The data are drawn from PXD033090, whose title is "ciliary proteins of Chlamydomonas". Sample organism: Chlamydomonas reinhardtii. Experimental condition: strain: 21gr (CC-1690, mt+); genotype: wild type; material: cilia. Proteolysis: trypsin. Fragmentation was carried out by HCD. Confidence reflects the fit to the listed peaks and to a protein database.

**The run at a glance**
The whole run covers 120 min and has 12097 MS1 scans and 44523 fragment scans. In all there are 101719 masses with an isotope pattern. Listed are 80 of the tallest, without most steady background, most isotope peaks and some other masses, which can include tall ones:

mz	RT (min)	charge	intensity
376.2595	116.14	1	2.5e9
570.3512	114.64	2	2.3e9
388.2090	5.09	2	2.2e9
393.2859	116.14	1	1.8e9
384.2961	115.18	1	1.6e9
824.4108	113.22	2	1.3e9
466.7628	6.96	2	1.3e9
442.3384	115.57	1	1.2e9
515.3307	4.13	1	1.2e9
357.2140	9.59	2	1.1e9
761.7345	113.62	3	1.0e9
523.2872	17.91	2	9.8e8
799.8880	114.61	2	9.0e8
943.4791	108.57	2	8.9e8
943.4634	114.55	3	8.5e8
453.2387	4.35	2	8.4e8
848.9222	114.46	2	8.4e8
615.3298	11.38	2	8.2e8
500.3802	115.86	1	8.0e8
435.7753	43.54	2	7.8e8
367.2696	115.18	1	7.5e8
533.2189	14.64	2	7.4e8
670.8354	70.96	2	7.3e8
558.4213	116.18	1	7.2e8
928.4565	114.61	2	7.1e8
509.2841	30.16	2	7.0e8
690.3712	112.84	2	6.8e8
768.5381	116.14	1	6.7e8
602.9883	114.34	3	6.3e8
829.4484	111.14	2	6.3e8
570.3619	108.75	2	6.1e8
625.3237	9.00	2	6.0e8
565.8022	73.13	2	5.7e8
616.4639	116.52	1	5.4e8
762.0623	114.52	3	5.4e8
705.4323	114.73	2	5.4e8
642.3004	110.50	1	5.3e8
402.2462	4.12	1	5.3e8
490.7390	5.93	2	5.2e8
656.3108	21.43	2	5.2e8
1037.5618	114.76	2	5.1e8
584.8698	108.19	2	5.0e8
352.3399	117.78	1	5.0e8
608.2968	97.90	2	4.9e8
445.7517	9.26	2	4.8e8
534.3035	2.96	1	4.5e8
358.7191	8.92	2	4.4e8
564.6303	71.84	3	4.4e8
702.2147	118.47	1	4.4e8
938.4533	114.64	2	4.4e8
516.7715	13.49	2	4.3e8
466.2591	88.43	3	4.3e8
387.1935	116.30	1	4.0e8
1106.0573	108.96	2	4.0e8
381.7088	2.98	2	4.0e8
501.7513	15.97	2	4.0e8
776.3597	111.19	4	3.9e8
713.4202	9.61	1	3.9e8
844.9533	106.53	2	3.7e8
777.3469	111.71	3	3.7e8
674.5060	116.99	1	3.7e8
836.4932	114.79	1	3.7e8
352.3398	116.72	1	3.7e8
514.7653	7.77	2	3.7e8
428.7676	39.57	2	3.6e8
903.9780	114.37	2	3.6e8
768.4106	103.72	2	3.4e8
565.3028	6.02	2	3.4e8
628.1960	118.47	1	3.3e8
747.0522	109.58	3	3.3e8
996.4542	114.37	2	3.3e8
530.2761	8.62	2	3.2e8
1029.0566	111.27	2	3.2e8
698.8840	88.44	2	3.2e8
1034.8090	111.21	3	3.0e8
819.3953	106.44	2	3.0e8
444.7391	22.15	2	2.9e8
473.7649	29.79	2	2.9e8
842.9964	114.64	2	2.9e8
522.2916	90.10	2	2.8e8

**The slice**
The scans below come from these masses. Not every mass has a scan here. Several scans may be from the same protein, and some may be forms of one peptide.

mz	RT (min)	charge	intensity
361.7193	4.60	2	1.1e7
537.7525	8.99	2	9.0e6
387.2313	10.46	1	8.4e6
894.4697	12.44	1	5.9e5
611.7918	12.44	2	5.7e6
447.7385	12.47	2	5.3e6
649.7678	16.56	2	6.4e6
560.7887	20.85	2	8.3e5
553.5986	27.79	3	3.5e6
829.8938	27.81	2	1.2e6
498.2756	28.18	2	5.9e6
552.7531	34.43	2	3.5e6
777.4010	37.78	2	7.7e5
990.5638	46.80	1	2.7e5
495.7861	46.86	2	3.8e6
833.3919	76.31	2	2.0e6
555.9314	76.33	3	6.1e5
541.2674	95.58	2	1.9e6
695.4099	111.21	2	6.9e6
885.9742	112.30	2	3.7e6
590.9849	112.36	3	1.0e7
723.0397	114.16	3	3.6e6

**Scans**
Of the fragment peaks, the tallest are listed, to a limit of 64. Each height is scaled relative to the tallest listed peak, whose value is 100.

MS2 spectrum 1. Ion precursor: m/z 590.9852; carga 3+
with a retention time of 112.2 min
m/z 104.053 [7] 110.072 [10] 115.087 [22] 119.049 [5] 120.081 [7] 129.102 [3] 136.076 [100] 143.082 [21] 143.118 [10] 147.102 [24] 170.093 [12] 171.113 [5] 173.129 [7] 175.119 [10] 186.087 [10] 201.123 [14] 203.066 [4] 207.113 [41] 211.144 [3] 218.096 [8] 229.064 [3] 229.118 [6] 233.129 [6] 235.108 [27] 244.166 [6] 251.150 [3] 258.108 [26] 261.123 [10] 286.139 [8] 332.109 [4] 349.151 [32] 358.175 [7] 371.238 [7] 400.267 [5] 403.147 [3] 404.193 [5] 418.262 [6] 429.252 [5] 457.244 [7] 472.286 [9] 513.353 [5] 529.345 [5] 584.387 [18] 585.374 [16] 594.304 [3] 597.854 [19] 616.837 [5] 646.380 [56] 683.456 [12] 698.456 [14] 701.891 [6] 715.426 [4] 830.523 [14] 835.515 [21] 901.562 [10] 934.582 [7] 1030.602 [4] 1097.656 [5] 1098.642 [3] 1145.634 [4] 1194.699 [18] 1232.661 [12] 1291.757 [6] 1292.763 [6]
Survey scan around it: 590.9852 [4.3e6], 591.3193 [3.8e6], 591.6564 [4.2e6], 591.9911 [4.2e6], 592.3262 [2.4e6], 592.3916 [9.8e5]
Proposed peptide: YANMPPYVHLLTPVR, high
Explained peaks: immonium M (104.053); immonium H (110.072); immonium Y (136.076); y1 (175.119); AN internal (186.087); a2 (207.113); PY-CO internal (233.129); b2 (235.108); HL internal (251.150); PY internal (261.123); b3 (349.151); PPY internal (358.175); y3 (371.238); y7^2+ (418.262); PPYV internal (457.244); y4 (472.286); y5 (585.374); PPYVH internal (594.304); y10^2+ (597.854); y11^2+ (646.380); y6 (698.456); y7 (835.515); y8 (934.582); y9 (1097.656); y10 (1194.699); y11 (1291.757); y11 isotope (1292.763)
Probably co-isolated: AADLGISDEAFVALRPK [z=3] - b2 (143.082); y2 (244.166); b3 (258.108); y3 (400.267); y4 (513.353); y5 (584.387); y6 (683.456); y7 (830.523); y8 (901.562); y9 (1030.602); y10 (1145.634); y11 (1232.661)

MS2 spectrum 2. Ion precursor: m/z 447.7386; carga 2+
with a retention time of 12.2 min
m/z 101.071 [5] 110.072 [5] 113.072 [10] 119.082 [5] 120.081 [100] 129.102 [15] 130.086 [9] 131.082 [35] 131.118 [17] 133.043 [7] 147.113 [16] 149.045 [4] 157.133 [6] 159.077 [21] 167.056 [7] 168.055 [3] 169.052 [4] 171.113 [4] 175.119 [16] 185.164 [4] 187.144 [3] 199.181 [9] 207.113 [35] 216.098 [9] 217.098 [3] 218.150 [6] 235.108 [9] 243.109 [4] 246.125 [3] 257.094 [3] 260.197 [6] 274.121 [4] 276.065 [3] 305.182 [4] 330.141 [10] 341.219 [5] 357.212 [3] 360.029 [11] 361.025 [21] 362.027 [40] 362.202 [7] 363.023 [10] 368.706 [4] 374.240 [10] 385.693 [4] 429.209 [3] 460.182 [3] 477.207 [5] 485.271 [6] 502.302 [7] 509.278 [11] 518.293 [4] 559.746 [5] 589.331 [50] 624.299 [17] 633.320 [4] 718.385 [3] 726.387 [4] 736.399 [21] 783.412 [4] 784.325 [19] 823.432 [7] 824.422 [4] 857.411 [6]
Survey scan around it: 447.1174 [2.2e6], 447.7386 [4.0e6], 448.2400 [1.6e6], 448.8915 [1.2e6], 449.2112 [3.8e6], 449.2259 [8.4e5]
Proposed peptide: ASFSQNLK, high
Explained peaks: immonium Q (101.071); immonium F (120.081); y1-H2O (129.102); y1-NH3 (130.086); a2 (131.082); y1 (147.113); b2 (159.077); SF-CO internal (207.113); SQ internal (216.098); SF-H2O internal (217.098); SF internal (235.108); QN internal (243.109); y2 (260.197); SQN internal (330.141); y3-NH3 (357.212); y6^2+ (368.706); y3 (374.240); FSQN internal (477.207); y4-NH3 (485.271); y4 (502.302); y5 (589.331); y6-H2O (718.385); y6 (736.399); y7 (823.432)

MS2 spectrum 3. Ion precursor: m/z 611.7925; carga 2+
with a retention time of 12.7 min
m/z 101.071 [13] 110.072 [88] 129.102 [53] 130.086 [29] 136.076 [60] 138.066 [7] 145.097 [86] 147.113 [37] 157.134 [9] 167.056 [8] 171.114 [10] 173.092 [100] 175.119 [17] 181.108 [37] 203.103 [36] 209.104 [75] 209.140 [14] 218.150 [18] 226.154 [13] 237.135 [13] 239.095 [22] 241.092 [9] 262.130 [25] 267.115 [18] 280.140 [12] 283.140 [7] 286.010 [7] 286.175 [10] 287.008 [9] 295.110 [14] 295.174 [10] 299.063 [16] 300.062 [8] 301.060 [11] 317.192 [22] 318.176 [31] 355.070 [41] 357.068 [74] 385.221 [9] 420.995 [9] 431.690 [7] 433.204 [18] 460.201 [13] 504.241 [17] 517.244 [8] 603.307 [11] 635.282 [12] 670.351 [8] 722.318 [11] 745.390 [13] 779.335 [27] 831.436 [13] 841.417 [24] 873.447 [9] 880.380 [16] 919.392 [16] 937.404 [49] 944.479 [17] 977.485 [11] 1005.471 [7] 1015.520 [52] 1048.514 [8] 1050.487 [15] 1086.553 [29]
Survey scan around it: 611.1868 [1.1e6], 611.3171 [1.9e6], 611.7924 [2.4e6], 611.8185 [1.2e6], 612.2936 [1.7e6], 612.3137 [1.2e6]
Proposed peptide: TALGTGSMADGNK, high
Explained peaks: y1-H2O (129.102); y1-NH3 (130.086); a2 (145.097); y1 (147.113); b2 (173.092); b3 (286.175); y3 (318.176); y9-H2O^2+ (431.690); y4 (433.204); y10-H2O^2+ (460.201); y5 (504.241); y6 (635.282); y7 (722.318); y8 (779.335); y9 (880.380); y10-H2O (919.392); y10 (937.404); y11 (1050.487)

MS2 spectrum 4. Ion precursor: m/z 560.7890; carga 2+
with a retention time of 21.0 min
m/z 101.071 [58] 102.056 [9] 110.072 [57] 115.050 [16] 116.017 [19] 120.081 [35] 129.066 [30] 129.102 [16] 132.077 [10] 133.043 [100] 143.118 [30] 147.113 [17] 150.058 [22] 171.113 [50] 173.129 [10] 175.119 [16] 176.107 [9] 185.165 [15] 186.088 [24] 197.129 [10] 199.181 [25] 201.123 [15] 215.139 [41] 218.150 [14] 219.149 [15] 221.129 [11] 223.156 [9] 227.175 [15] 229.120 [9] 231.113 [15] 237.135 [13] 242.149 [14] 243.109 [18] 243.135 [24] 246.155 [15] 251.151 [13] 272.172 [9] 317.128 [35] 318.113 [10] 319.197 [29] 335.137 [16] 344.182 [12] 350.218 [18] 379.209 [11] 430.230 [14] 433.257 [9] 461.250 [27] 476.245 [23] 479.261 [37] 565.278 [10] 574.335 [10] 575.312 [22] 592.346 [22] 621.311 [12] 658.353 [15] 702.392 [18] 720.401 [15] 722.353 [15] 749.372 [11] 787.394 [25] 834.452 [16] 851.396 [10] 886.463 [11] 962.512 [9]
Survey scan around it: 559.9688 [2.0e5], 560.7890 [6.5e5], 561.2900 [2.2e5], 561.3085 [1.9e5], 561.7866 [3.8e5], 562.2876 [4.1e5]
Proposed peptide: VAVEM(+15.99)VTEAR, fairly high
Explained peaks: immonium E (102.056); a2 (143.118); b2 (171.113); y1 (175.119); y2 (246.155); y4 (476.245); y5 (575.312); y6-CH4SO (658.353); y6 (722.353); y7-CH4SO (787.394); y7 (851.396); y8-CH4SO (886.463)

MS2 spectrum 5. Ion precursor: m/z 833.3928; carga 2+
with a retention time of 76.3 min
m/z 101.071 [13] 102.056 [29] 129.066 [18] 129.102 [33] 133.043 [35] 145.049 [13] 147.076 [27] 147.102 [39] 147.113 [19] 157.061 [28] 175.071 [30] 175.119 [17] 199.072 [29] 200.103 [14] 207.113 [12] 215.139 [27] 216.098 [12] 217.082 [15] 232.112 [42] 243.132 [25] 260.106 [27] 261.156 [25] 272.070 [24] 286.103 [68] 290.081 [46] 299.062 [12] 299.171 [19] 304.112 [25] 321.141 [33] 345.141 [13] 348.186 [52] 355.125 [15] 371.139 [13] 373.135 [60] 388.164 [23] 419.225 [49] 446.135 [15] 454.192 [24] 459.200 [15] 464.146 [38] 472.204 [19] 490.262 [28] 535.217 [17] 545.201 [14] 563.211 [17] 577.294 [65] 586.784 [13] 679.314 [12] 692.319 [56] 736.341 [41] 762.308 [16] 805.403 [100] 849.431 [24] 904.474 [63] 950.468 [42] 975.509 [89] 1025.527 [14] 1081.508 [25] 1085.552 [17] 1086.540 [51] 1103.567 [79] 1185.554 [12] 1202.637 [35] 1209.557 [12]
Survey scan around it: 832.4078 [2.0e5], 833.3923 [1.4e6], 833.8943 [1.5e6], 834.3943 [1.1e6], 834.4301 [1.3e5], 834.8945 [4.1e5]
Proposed peptide: SSEC(+57.02)VQAVLDSAASNK, high
Explained peaks: immonium Q (101.071); immonium E (102.056); y1-H2O (129.102); immonium C(cam) (133.043); a2 (147.076); y1 (147.113); b2-H2O (157.061); b2 (175.071); SE-H2O internal (199.072); QA internal (200.103); SE internal (217.082); C(+57.02)V-CO internal (232.112); C(+57.02)V internal (260.106); y2 (261.156); EC(+57.02)-H2O internal (272.070); b3-H2O (286.103); EC(+57.02) internal (290.081); VQA internal (299.171); b3 (304.112); DSAA internal (345.141); y3 (348.186); C(+57.02)VQ internal (388.164); y4 (419.225); b4-H2O (446.135); C(+57.02)VQA internal (459.200); b4 (464.146); y5 (490.262); a5 (535.217); b5-H2O (545.201); b5 (563.211); y6 (577.294); y7 (692.319); b7 (762.308); y8 (805.403); y9 (904.474); y10 (975.509); y11-H2O (1085.552); y11-NH3 (1086.540); y11 (1103.567); y12 (1202.637)
Probably co-isolated: LEESQMTLGSMATNR [z=2] - y1 (175.119); b2 (243.132); y6 (679.314); y7 (736.341); y9 (950.468); y10 (1081.508)

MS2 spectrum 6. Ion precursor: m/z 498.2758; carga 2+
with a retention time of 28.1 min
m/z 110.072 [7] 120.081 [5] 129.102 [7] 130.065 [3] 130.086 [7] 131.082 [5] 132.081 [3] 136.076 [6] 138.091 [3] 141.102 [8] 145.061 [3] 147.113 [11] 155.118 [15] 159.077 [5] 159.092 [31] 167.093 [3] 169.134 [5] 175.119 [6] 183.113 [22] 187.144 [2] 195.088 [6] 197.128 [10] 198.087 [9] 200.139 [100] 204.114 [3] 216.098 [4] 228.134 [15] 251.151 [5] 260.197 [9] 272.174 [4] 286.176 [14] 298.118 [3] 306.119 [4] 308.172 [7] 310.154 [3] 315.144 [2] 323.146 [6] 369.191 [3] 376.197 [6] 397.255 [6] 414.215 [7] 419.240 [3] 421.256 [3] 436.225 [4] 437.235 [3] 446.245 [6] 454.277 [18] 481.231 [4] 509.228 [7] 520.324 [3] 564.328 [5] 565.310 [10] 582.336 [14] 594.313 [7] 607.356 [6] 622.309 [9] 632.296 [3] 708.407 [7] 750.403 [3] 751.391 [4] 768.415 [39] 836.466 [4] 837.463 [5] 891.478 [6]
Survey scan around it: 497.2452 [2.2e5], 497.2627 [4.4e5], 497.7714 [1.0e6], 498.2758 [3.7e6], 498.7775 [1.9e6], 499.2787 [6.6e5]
Proposed peptide: NLWQGHLK, high
Explained peaks: immonium H (110.072); y1-H2O (129.102); y1-NH3 (130.086); y1 (147.113); immonium W (159.092); GH-CO internal (167.093); GH internal (195.088); a2 (200.139); b2 (228.134); HL internal (251.151); y2 (260.197); GHL internal (308.172); WQ internal (315.144); QGH internal (323.146); y6-NH3^2+ (376.197); y3 (397.255); b3 (414.215); y4 (454.277); WQGH internal (509.228); y5-NH3 (565.310); y5 (582.336); y6-NH3 (751.391); y6 (768.415)

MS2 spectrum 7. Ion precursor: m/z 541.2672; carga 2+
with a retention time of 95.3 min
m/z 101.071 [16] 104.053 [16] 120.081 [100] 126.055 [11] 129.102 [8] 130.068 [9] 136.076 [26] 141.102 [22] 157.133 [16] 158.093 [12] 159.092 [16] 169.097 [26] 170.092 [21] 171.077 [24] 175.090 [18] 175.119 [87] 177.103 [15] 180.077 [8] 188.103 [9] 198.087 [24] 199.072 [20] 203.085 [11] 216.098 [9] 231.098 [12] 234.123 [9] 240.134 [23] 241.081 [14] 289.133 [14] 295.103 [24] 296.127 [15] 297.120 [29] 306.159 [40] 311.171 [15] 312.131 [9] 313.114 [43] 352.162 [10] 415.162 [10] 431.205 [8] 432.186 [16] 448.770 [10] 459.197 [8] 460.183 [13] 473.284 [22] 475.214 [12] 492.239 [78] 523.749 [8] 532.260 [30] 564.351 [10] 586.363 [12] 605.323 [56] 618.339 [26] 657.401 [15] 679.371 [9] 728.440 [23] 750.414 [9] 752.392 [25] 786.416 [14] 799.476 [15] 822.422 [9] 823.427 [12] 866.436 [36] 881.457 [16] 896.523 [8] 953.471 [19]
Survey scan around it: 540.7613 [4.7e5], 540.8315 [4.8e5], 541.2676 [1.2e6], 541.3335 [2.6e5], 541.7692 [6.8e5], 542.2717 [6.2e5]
Proposed peptide: QSNFLWMR, high
Explained peaks: a1 (101.071); immonium M (104.053); immonium F (120.081); y1-NH3 (158.093); immonium W (159.092); y1 (175.119); a2 (188.103); b2-H2O (198.087); b2-NH3 (199.072); b2 (216.098); y2-NH3 (289.133); y2 (306.159); b3-H2O (312.131); b3-NH3 (313.114); b4-H2O (459.197); b4-NH3 (460.183); y3-NH3 (475.214); y3 (492.239); parent-H2O^2+ (532.260); y4 (605.323); y5 (752.392); y6 (866.436); y7 (953.471)

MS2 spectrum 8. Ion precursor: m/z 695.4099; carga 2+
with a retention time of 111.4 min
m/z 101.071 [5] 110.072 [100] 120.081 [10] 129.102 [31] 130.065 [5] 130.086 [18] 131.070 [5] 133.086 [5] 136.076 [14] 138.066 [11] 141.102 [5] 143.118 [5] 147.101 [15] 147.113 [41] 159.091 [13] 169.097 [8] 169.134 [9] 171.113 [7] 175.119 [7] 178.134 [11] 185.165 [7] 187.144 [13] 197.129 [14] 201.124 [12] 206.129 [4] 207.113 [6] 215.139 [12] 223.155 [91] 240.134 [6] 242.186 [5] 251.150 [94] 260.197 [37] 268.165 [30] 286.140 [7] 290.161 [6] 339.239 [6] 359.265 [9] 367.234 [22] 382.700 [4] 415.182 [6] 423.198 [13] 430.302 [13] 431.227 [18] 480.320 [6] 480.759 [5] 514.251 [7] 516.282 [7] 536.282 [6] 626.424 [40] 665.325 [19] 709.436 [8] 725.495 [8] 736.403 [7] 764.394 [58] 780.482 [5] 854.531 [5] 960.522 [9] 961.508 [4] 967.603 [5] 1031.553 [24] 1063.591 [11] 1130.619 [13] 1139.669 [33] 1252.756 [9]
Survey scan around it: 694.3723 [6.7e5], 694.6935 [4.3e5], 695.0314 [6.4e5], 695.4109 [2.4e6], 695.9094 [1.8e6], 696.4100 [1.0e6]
Proposed peptide: HLGDLEVPVAVLK, high
Explained peaks: immonium H (110.072); y1-H2O (129.102); y1-NH3 (130.086); LG-CO internal (143.118); y1 (147.113); VP-CO internal (169.134); LG internal (171.113); VP internal (197.129); a2 (223.155); y2-H2O (242.186); b2 (251.150); y2 (260.197); PVA internal (268.165); LGD internal (286.140); b3-H2O (290.161); y3 (359.265); VPVA internal (367.234); b7^2+ (382.700); GDLE internal (415.182); b4 (423.198); y4 (430.302); b8^2+ (431.227); PVAVL internal (480.320); b9^2+ (480.759); b10^2+ (516.282); b5 (536.282); y6 (626.424); b6 (665.325); y7 (725.495); a7 (736.403); b7 (764.394); y8 (854.531); b9 (960.522); b10 (1031.553); b11 (1130.619); y11 (1139.669); y12 (1252.756)

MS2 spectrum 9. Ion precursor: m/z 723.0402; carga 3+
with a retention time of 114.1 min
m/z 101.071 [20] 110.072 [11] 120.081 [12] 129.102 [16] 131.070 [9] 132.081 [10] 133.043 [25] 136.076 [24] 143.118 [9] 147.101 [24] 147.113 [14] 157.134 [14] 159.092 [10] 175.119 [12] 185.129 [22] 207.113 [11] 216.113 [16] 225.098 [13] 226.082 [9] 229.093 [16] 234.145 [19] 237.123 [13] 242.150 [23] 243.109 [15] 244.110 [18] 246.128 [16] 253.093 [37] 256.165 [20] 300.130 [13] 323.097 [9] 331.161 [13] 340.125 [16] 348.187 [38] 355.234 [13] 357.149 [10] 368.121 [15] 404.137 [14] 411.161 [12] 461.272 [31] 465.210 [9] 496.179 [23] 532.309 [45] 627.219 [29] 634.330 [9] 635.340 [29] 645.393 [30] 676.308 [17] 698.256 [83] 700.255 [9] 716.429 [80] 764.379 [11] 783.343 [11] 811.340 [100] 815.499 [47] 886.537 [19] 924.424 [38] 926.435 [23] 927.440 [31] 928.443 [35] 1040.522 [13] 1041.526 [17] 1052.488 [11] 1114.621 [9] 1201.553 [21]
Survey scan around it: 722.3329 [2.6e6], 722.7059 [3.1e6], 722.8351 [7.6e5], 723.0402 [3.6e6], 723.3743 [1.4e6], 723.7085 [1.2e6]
Proposed peptide: DHDQMALIQNNAVALALNSK with an M+1 precursor, high
Explained peaks: immonium Q (101.071); immonium H (110.072); y1-H2O (129.102); y1 (147.113); AL-CO internal (157.134); AL internal (185.129); a2 (225.098); NN internal (229.093); y2 (234.145); IQ internal (242.150); QN internal (243.109); b2 (253.093); ALA internal (256.165); NNA internal (300.130); y3-NH3 (331.161); a3 (340.125); y3 (348.187); LIQ internal (355.234); QNN internal (357.149); b3 (368.121); y4 (461.272); b4 (496.179); y5 (532.309); b5 (627.219); y6 (645.393); b12^2+ (676.308); b6 (698.256); y7 (716.429); a7 (783.343); b7 (811.340); y8 (815.499); y9 (886.537); b8 (924.424); b9 (1052.488); y11 (1114.621)

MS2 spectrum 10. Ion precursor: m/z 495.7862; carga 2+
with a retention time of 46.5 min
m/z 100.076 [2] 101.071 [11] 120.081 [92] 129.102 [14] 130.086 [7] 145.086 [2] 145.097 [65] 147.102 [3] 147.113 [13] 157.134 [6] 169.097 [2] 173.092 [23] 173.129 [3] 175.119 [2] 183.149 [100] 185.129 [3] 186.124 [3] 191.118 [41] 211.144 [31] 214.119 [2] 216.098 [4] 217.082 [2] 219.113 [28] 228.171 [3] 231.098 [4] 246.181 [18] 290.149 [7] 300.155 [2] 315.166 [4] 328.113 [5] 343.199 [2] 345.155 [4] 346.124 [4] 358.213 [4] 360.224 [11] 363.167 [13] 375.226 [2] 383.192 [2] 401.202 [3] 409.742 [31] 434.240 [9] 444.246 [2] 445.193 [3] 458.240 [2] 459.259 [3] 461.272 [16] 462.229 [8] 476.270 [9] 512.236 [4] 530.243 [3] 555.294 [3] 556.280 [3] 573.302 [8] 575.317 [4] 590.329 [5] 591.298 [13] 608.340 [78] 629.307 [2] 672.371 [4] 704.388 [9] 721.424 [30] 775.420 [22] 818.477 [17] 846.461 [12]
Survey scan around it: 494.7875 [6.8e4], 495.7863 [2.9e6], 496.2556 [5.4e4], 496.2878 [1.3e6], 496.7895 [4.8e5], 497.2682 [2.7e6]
Proposed peptide: TAPIFTNVK, high
Explained peaks: immonium F (120.081); y1-H2O (129.102); y1-NH3 (130.086); a2 (145.097); y1 (147.113); AP internal (169.097); b2 (173.092); PI-CO internal (183.149); NV-CO internal (186.124); PI internal (211.144); NV internal (214.119); TN internal (216.098); y2-H2O (228.171); y2 (246.181); TNV internal (315.166); y3-NH3 (343.199); FTN-H2O internal (345.155); PIF internal (358.213); y3 (360.224); FTN internal (363.167); y7^2+ (409.742); y4-NH3 (444.246); PIFT internal (459.259); y4 (461.272); PIFTN internal (573.302); y5-H2O (590.329); y5 (608.340); PIFTNV internal (672.371); y6 (721.424); y7 (818.477)

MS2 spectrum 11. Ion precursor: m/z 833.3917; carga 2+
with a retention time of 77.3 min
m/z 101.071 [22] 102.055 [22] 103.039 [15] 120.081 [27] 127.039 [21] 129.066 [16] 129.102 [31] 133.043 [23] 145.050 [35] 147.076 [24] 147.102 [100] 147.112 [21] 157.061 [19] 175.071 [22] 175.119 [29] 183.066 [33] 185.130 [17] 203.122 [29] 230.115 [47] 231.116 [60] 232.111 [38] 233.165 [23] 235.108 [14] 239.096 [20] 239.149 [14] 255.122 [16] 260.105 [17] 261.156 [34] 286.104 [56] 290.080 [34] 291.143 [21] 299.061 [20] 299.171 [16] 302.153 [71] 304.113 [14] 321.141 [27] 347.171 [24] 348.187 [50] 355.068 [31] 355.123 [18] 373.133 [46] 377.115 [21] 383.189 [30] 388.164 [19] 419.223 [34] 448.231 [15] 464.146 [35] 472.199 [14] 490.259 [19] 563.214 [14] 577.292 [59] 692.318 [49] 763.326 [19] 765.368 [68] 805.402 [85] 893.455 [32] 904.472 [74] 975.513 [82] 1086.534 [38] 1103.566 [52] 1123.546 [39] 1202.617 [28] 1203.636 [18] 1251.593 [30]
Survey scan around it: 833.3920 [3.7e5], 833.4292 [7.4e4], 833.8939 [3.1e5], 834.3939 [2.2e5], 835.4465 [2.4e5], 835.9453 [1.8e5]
The same precursor as scan 5. The peaks in common include that scan's y5, y6, y7, y8, y9, y10, y11 and y12.
Proposed peptide: SSEC(+57.02)VQAVLDSAASNK, high
Explained peaks: immonium Q (101.071); immonium E (102.055); y1-H2O (129.102); immonium C(cam) (133.043); a2 (147.076); y1 (147.112); b2-H2O (157.061); b2 (175.071); SAA internal (230.115); y2 (261.156); b3-H2O (286.104); VQA internal (299.171); b3 (304.113); y3 (348.187); SEC(+57.02) internal (377.115); C(+57.02)VQ internal (388.164); y4 (419.223); b4 (464.146); y5 (490.259); b5 (563.214); y6 (577.292); y7 (692.318); y8 (805.402); y9 (904.472); y10 (975.513); y11-NH3 (1086.534); y11 (1103.566); y12 (1202.617)

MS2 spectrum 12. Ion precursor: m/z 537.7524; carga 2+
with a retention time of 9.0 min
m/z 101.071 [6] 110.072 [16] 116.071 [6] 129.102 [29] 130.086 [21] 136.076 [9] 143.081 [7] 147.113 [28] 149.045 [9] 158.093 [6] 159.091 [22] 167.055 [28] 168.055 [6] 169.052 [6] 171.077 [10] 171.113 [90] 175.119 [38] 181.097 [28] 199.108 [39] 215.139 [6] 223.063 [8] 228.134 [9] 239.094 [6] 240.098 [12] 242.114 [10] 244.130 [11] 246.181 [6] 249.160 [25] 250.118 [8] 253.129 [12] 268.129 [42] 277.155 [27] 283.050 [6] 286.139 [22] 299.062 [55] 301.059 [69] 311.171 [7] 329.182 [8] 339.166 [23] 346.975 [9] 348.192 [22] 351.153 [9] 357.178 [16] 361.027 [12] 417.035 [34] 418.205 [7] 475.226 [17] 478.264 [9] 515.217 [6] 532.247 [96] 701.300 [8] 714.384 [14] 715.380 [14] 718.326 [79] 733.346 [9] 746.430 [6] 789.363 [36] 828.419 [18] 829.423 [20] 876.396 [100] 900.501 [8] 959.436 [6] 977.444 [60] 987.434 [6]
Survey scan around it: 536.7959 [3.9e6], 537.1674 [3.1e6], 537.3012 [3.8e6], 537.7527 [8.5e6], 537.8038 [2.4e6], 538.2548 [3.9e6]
Proposed peptide: PTSAWGGGGER, high
Explained peaks: y1-NH3 (158.093); immonium W (159.091); a2 (171.113); y1 (175.119); b2-H2O (181.097); b2 (199.108); b3-H2O (268.129); b3 (286.139); a4 (329.182); b4-H2O (339.166); y7-NH3^2+ (351.153); b4 (357.178); y4 (418.205); y5 (475.226); y6-NH3 (515.217); y6 (532.247); y7-NH3 (701.300); y7 (718.326); y8 (789.363); y9 (876.396); y10-H2O (959.436); y10 (977.444)

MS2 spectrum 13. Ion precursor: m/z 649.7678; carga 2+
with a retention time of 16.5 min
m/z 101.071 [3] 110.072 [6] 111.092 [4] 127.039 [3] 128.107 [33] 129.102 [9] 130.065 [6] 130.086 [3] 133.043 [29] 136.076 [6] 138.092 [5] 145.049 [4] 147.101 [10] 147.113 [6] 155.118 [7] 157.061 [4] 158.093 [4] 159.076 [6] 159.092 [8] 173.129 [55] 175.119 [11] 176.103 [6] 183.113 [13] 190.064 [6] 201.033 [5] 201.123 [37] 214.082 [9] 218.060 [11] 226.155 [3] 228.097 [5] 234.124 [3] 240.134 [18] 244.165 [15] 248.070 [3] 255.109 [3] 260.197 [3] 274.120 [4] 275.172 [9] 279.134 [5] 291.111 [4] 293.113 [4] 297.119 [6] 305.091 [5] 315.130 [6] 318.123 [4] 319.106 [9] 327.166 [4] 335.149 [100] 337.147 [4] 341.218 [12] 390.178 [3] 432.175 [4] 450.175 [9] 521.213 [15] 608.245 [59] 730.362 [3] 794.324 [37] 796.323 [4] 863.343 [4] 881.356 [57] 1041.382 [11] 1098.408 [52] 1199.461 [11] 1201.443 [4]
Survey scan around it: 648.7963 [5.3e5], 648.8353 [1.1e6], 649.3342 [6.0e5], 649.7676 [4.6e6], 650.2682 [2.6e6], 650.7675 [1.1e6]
Proposed peptide: VTGC(+57.02)SWSADC(+57.02)R, high
Explained peaks: immonium C(cam) (133.043); y1-NH3 (158.093); TG internal (159.076); immonium W (159.092); a2 (173.129); y1 (175.119); b2-H2O (183.113); GC(+57.02)-CO internal (190.064); b2 (201.123); GC(+57.02) internal (218.060); b3-H2O (240.134); C(+57.02)S internal (248.070); SW internal (274.120); GC(+57.02)S internal (305.091); y2-NH3 (318.123); TGC(+57.02) internal (319.106); y2 (335.149); y7-H2O^2+ (432.175); y3 (450.175); y4 (521.213); y5 (608.245); y6 (794.324); y7-H2O (863.343); y7 (881.356); y8 (1041.382); y9 (1098.408); y10 (1199.461)

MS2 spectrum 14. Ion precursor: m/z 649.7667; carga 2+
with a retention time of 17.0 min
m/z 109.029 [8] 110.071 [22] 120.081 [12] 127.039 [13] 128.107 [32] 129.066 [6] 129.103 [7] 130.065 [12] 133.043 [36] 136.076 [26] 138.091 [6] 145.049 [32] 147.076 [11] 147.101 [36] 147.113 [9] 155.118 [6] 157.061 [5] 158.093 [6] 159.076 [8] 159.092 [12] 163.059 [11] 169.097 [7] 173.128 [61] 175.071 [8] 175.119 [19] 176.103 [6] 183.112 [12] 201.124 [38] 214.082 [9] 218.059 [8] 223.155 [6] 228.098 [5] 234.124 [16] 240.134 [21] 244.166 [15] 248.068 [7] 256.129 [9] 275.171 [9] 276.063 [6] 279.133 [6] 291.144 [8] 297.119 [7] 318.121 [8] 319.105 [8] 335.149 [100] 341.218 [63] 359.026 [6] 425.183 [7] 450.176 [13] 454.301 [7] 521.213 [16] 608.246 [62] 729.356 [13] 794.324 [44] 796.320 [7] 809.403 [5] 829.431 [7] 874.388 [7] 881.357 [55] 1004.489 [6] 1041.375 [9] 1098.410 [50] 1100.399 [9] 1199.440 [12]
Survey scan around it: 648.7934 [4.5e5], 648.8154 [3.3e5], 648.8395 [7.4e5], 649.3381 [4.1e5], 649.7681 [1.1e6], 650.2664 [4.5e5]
Same precursor as scan 13. Shared peaks include scan 13's y1, y2, y3, y4, y5, y6, y7 and y9.
Proposed peptide: VTGC(+57.02)SWSADC(+57.02)R, high
Explained peaks: immonium C(cam) (133.043); y1-NH3 (158.093); TG internal (159.076); immonium W (159.092); a2 (173.128); y1 (175.119); b2-H2O (183.112); b2 (201.124); GC(+57.02) internal (218.059); b3-H2O (240.134); C(+57.02)S internal (248.068); DC(+57.02) internal (276.063); y2-NH3 (318.121); TGC(+57.02) internal (319.105); y2 (335.149); y3 (450.176); y4 (521.213); y5 (608.246); y6 (794.324); y7 (881.357); y9 (1098.410)

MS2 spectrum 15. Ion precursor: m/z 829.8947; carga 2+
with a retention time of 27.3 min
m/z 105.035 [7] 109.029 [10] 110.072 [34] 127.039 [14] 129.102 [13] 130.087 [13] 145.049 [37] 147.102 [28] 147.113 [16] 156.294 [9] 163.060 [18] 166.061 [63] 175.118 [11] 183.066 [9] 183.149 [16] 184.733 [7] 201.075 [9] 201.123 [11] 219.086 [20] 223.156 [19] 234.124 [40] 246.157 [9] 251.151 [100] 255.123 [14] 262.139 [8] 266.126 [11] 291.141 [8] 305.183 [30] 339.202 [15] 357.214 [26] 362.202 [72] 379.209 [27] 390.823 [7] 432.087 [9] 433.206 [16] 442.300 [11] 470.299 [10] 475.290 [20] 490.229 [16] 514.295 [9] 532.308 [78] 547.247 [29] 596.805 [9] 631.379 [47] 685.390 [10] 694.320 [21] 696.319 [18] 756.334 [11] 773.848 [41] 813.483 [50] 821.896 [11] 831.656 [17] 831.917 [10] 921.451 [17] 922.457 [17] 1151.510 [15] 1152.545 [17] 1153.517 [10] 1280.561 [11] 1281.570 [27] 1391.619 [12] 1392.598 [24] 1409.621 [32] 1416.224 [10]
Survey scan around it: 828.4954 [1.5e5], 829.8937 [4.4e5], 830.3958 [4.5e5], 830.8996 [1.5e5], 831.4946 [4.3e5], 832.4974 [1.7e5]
Proposed peptide: IHQEETGGLFGGGGGDK, high
Explained peaks: immonium H (110.072); y1-H2O (129.102); y1-NH3 (130.087); y1 (147.113); a2 (223.156); b2 (251.151); y2 (262.139); b3 (379.209); y5 (433.206); y6 (490.229); y7 (547.247); y8 (694.320); y15-NH3^2+ (696.319); y11 (921.451); y11 isotope (922.457); y13 (1151.510); b11-NH3 (1152.545); y14 (1280.561); y15-NH3 (1391.619)

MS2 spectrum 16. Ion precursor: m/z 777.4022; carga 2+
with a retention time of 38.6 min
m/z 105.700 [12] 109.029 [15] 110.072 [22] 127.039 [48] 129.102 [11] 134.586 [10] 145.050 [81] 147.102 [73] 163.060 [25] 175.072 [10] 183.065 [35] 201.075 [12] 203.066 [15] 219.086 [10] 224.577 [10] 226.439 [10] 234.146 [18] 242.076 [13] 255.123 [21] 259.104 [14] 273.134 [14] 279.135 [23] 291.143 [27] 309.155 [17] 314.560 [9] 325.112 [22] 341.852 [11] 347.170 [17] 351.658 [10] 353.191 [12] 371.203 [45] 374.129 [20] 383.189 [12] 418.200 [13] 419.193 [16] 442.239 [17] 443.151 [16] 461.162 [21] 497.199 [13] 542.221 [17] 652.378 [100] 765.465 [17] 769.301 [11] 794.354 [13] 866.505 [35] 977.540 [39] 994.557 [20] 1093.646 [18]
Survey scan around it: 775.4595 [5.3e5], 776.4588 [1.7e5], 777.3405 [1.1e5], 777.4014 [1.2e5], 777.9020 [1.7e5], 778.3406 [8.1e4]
Proposed peptide: DSGNSVQTLPLAHSK, high
Explained peaks: immonium H (110.072); y1-H2O (129.102); a2 (175.072); b2 (203.066); y2 (234.146); b3-H2O (242.076); SGN internal (259.104); y3-H2O (353.191); y3 (371.203); b4 (374.129); y4 (442.239); b5-H2O (443.151); b5 (461.162); b6-H2O (542.221); y6 (652.378); y7 (765.465); y8 (866.505); y9-NH3 (977.540); y9 (994.557); y10 (1093.646)

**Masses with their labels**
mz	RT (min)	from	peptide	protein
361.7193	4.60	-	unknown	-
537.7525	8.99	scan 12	PTSAWGGGGER	Ion transport domain-containing protein (A0A2K3DA34)
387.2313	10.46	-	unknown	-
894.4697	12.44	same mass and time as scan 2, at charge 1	ASFSQNLK	Ion transport domain-containing protein (A0A2K3DA34)
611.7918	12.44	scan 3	TALGTGSMADGNK	Ion transport domain-containing protein (A0A2K3DA34)
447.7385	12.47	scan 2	ASFSQNLK	Ion transport domain-containing protein (A0A2K3DA34)
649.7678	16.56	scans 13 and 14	VTGC(+57.02)SWSADC(+57.02)R	Ion transport domain-containing protein (A0A2K3DA34)
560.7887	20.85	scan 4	VAVEM(+15.99)VTEAR	Ion transport domain-containing protein (A0A2K3DA34)
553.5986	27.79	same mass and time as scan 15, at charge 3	IHQEETGGLFGGGGGDK	Ion transport domain-containing protein (A0A2K3DA34)
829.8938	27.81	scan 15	IHQEETGGLFGGGGGDK	Ion transport domain-containing protein (A0A2K3DA34)
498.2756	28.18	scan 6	NLWQGHLK	Ion transport domain-containing protein (A0A2K3DA34)
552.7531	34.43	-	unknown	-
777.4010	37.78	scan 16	DSGNSVQTLPLAHSK	Ion transport domain-containing protein (A0A2K3DA34)
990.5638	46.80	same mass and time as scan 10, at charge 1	TAPIFTNVK	Ion transport domain-containing protein (A0A2K3DA34)
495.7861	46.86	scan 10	TAPIFTNVK	Ion transport domain-containing protein (A0A2K3DA34)
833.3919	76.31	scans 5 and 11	SSEC(+57.02)VQAVLDSAASNK	Ion transport domain-containing protein (A0A2K3DA34)
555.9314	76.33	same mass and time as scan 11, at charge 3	SSEC(+57.02)VQAVLDSAASNK	Ion transport domain-containing protein (A0A2K3DA34)
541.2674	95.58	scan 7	QSNFLWMR	Ion transport domain-containing protein (A0A2K3DA34)
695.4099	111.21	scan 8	HLGDLEVPVAVLK	Ion transport domain-containing protein (A0A2K3DA34)
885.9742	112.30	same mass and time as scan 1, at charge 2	YANMPPYVHLLTPVR	Ion transport domain-containing protein (A0A2K3DA34)
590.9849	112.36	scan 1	YANMPPYVHLLTPVR	Ion transport domain-containing protein (A0A2K3DA34)
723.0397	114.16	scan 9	DHDQMALIQNNAVALALNSK with an M+1 precursor	Ion transport domain-containing protein (A0A2K3DA34)

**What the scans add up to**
- Scans 1, 2, 3, 4, 5, 6, 7, 8, 9, 10, 11, 12, 13, 14, 15 and 16: 14 peptides of Ion transport domain-containing protein (CHLRE_10g434600v5, A0A2K3DA34). These scans cover residues 849-863, 951-961, 1043-1050, 1112-1128, 1132-1142, 1150-1162, 1203-1210, 1212-1257, 1292-1304, 1313-1329 and 1675-1689 of its 1857 residues.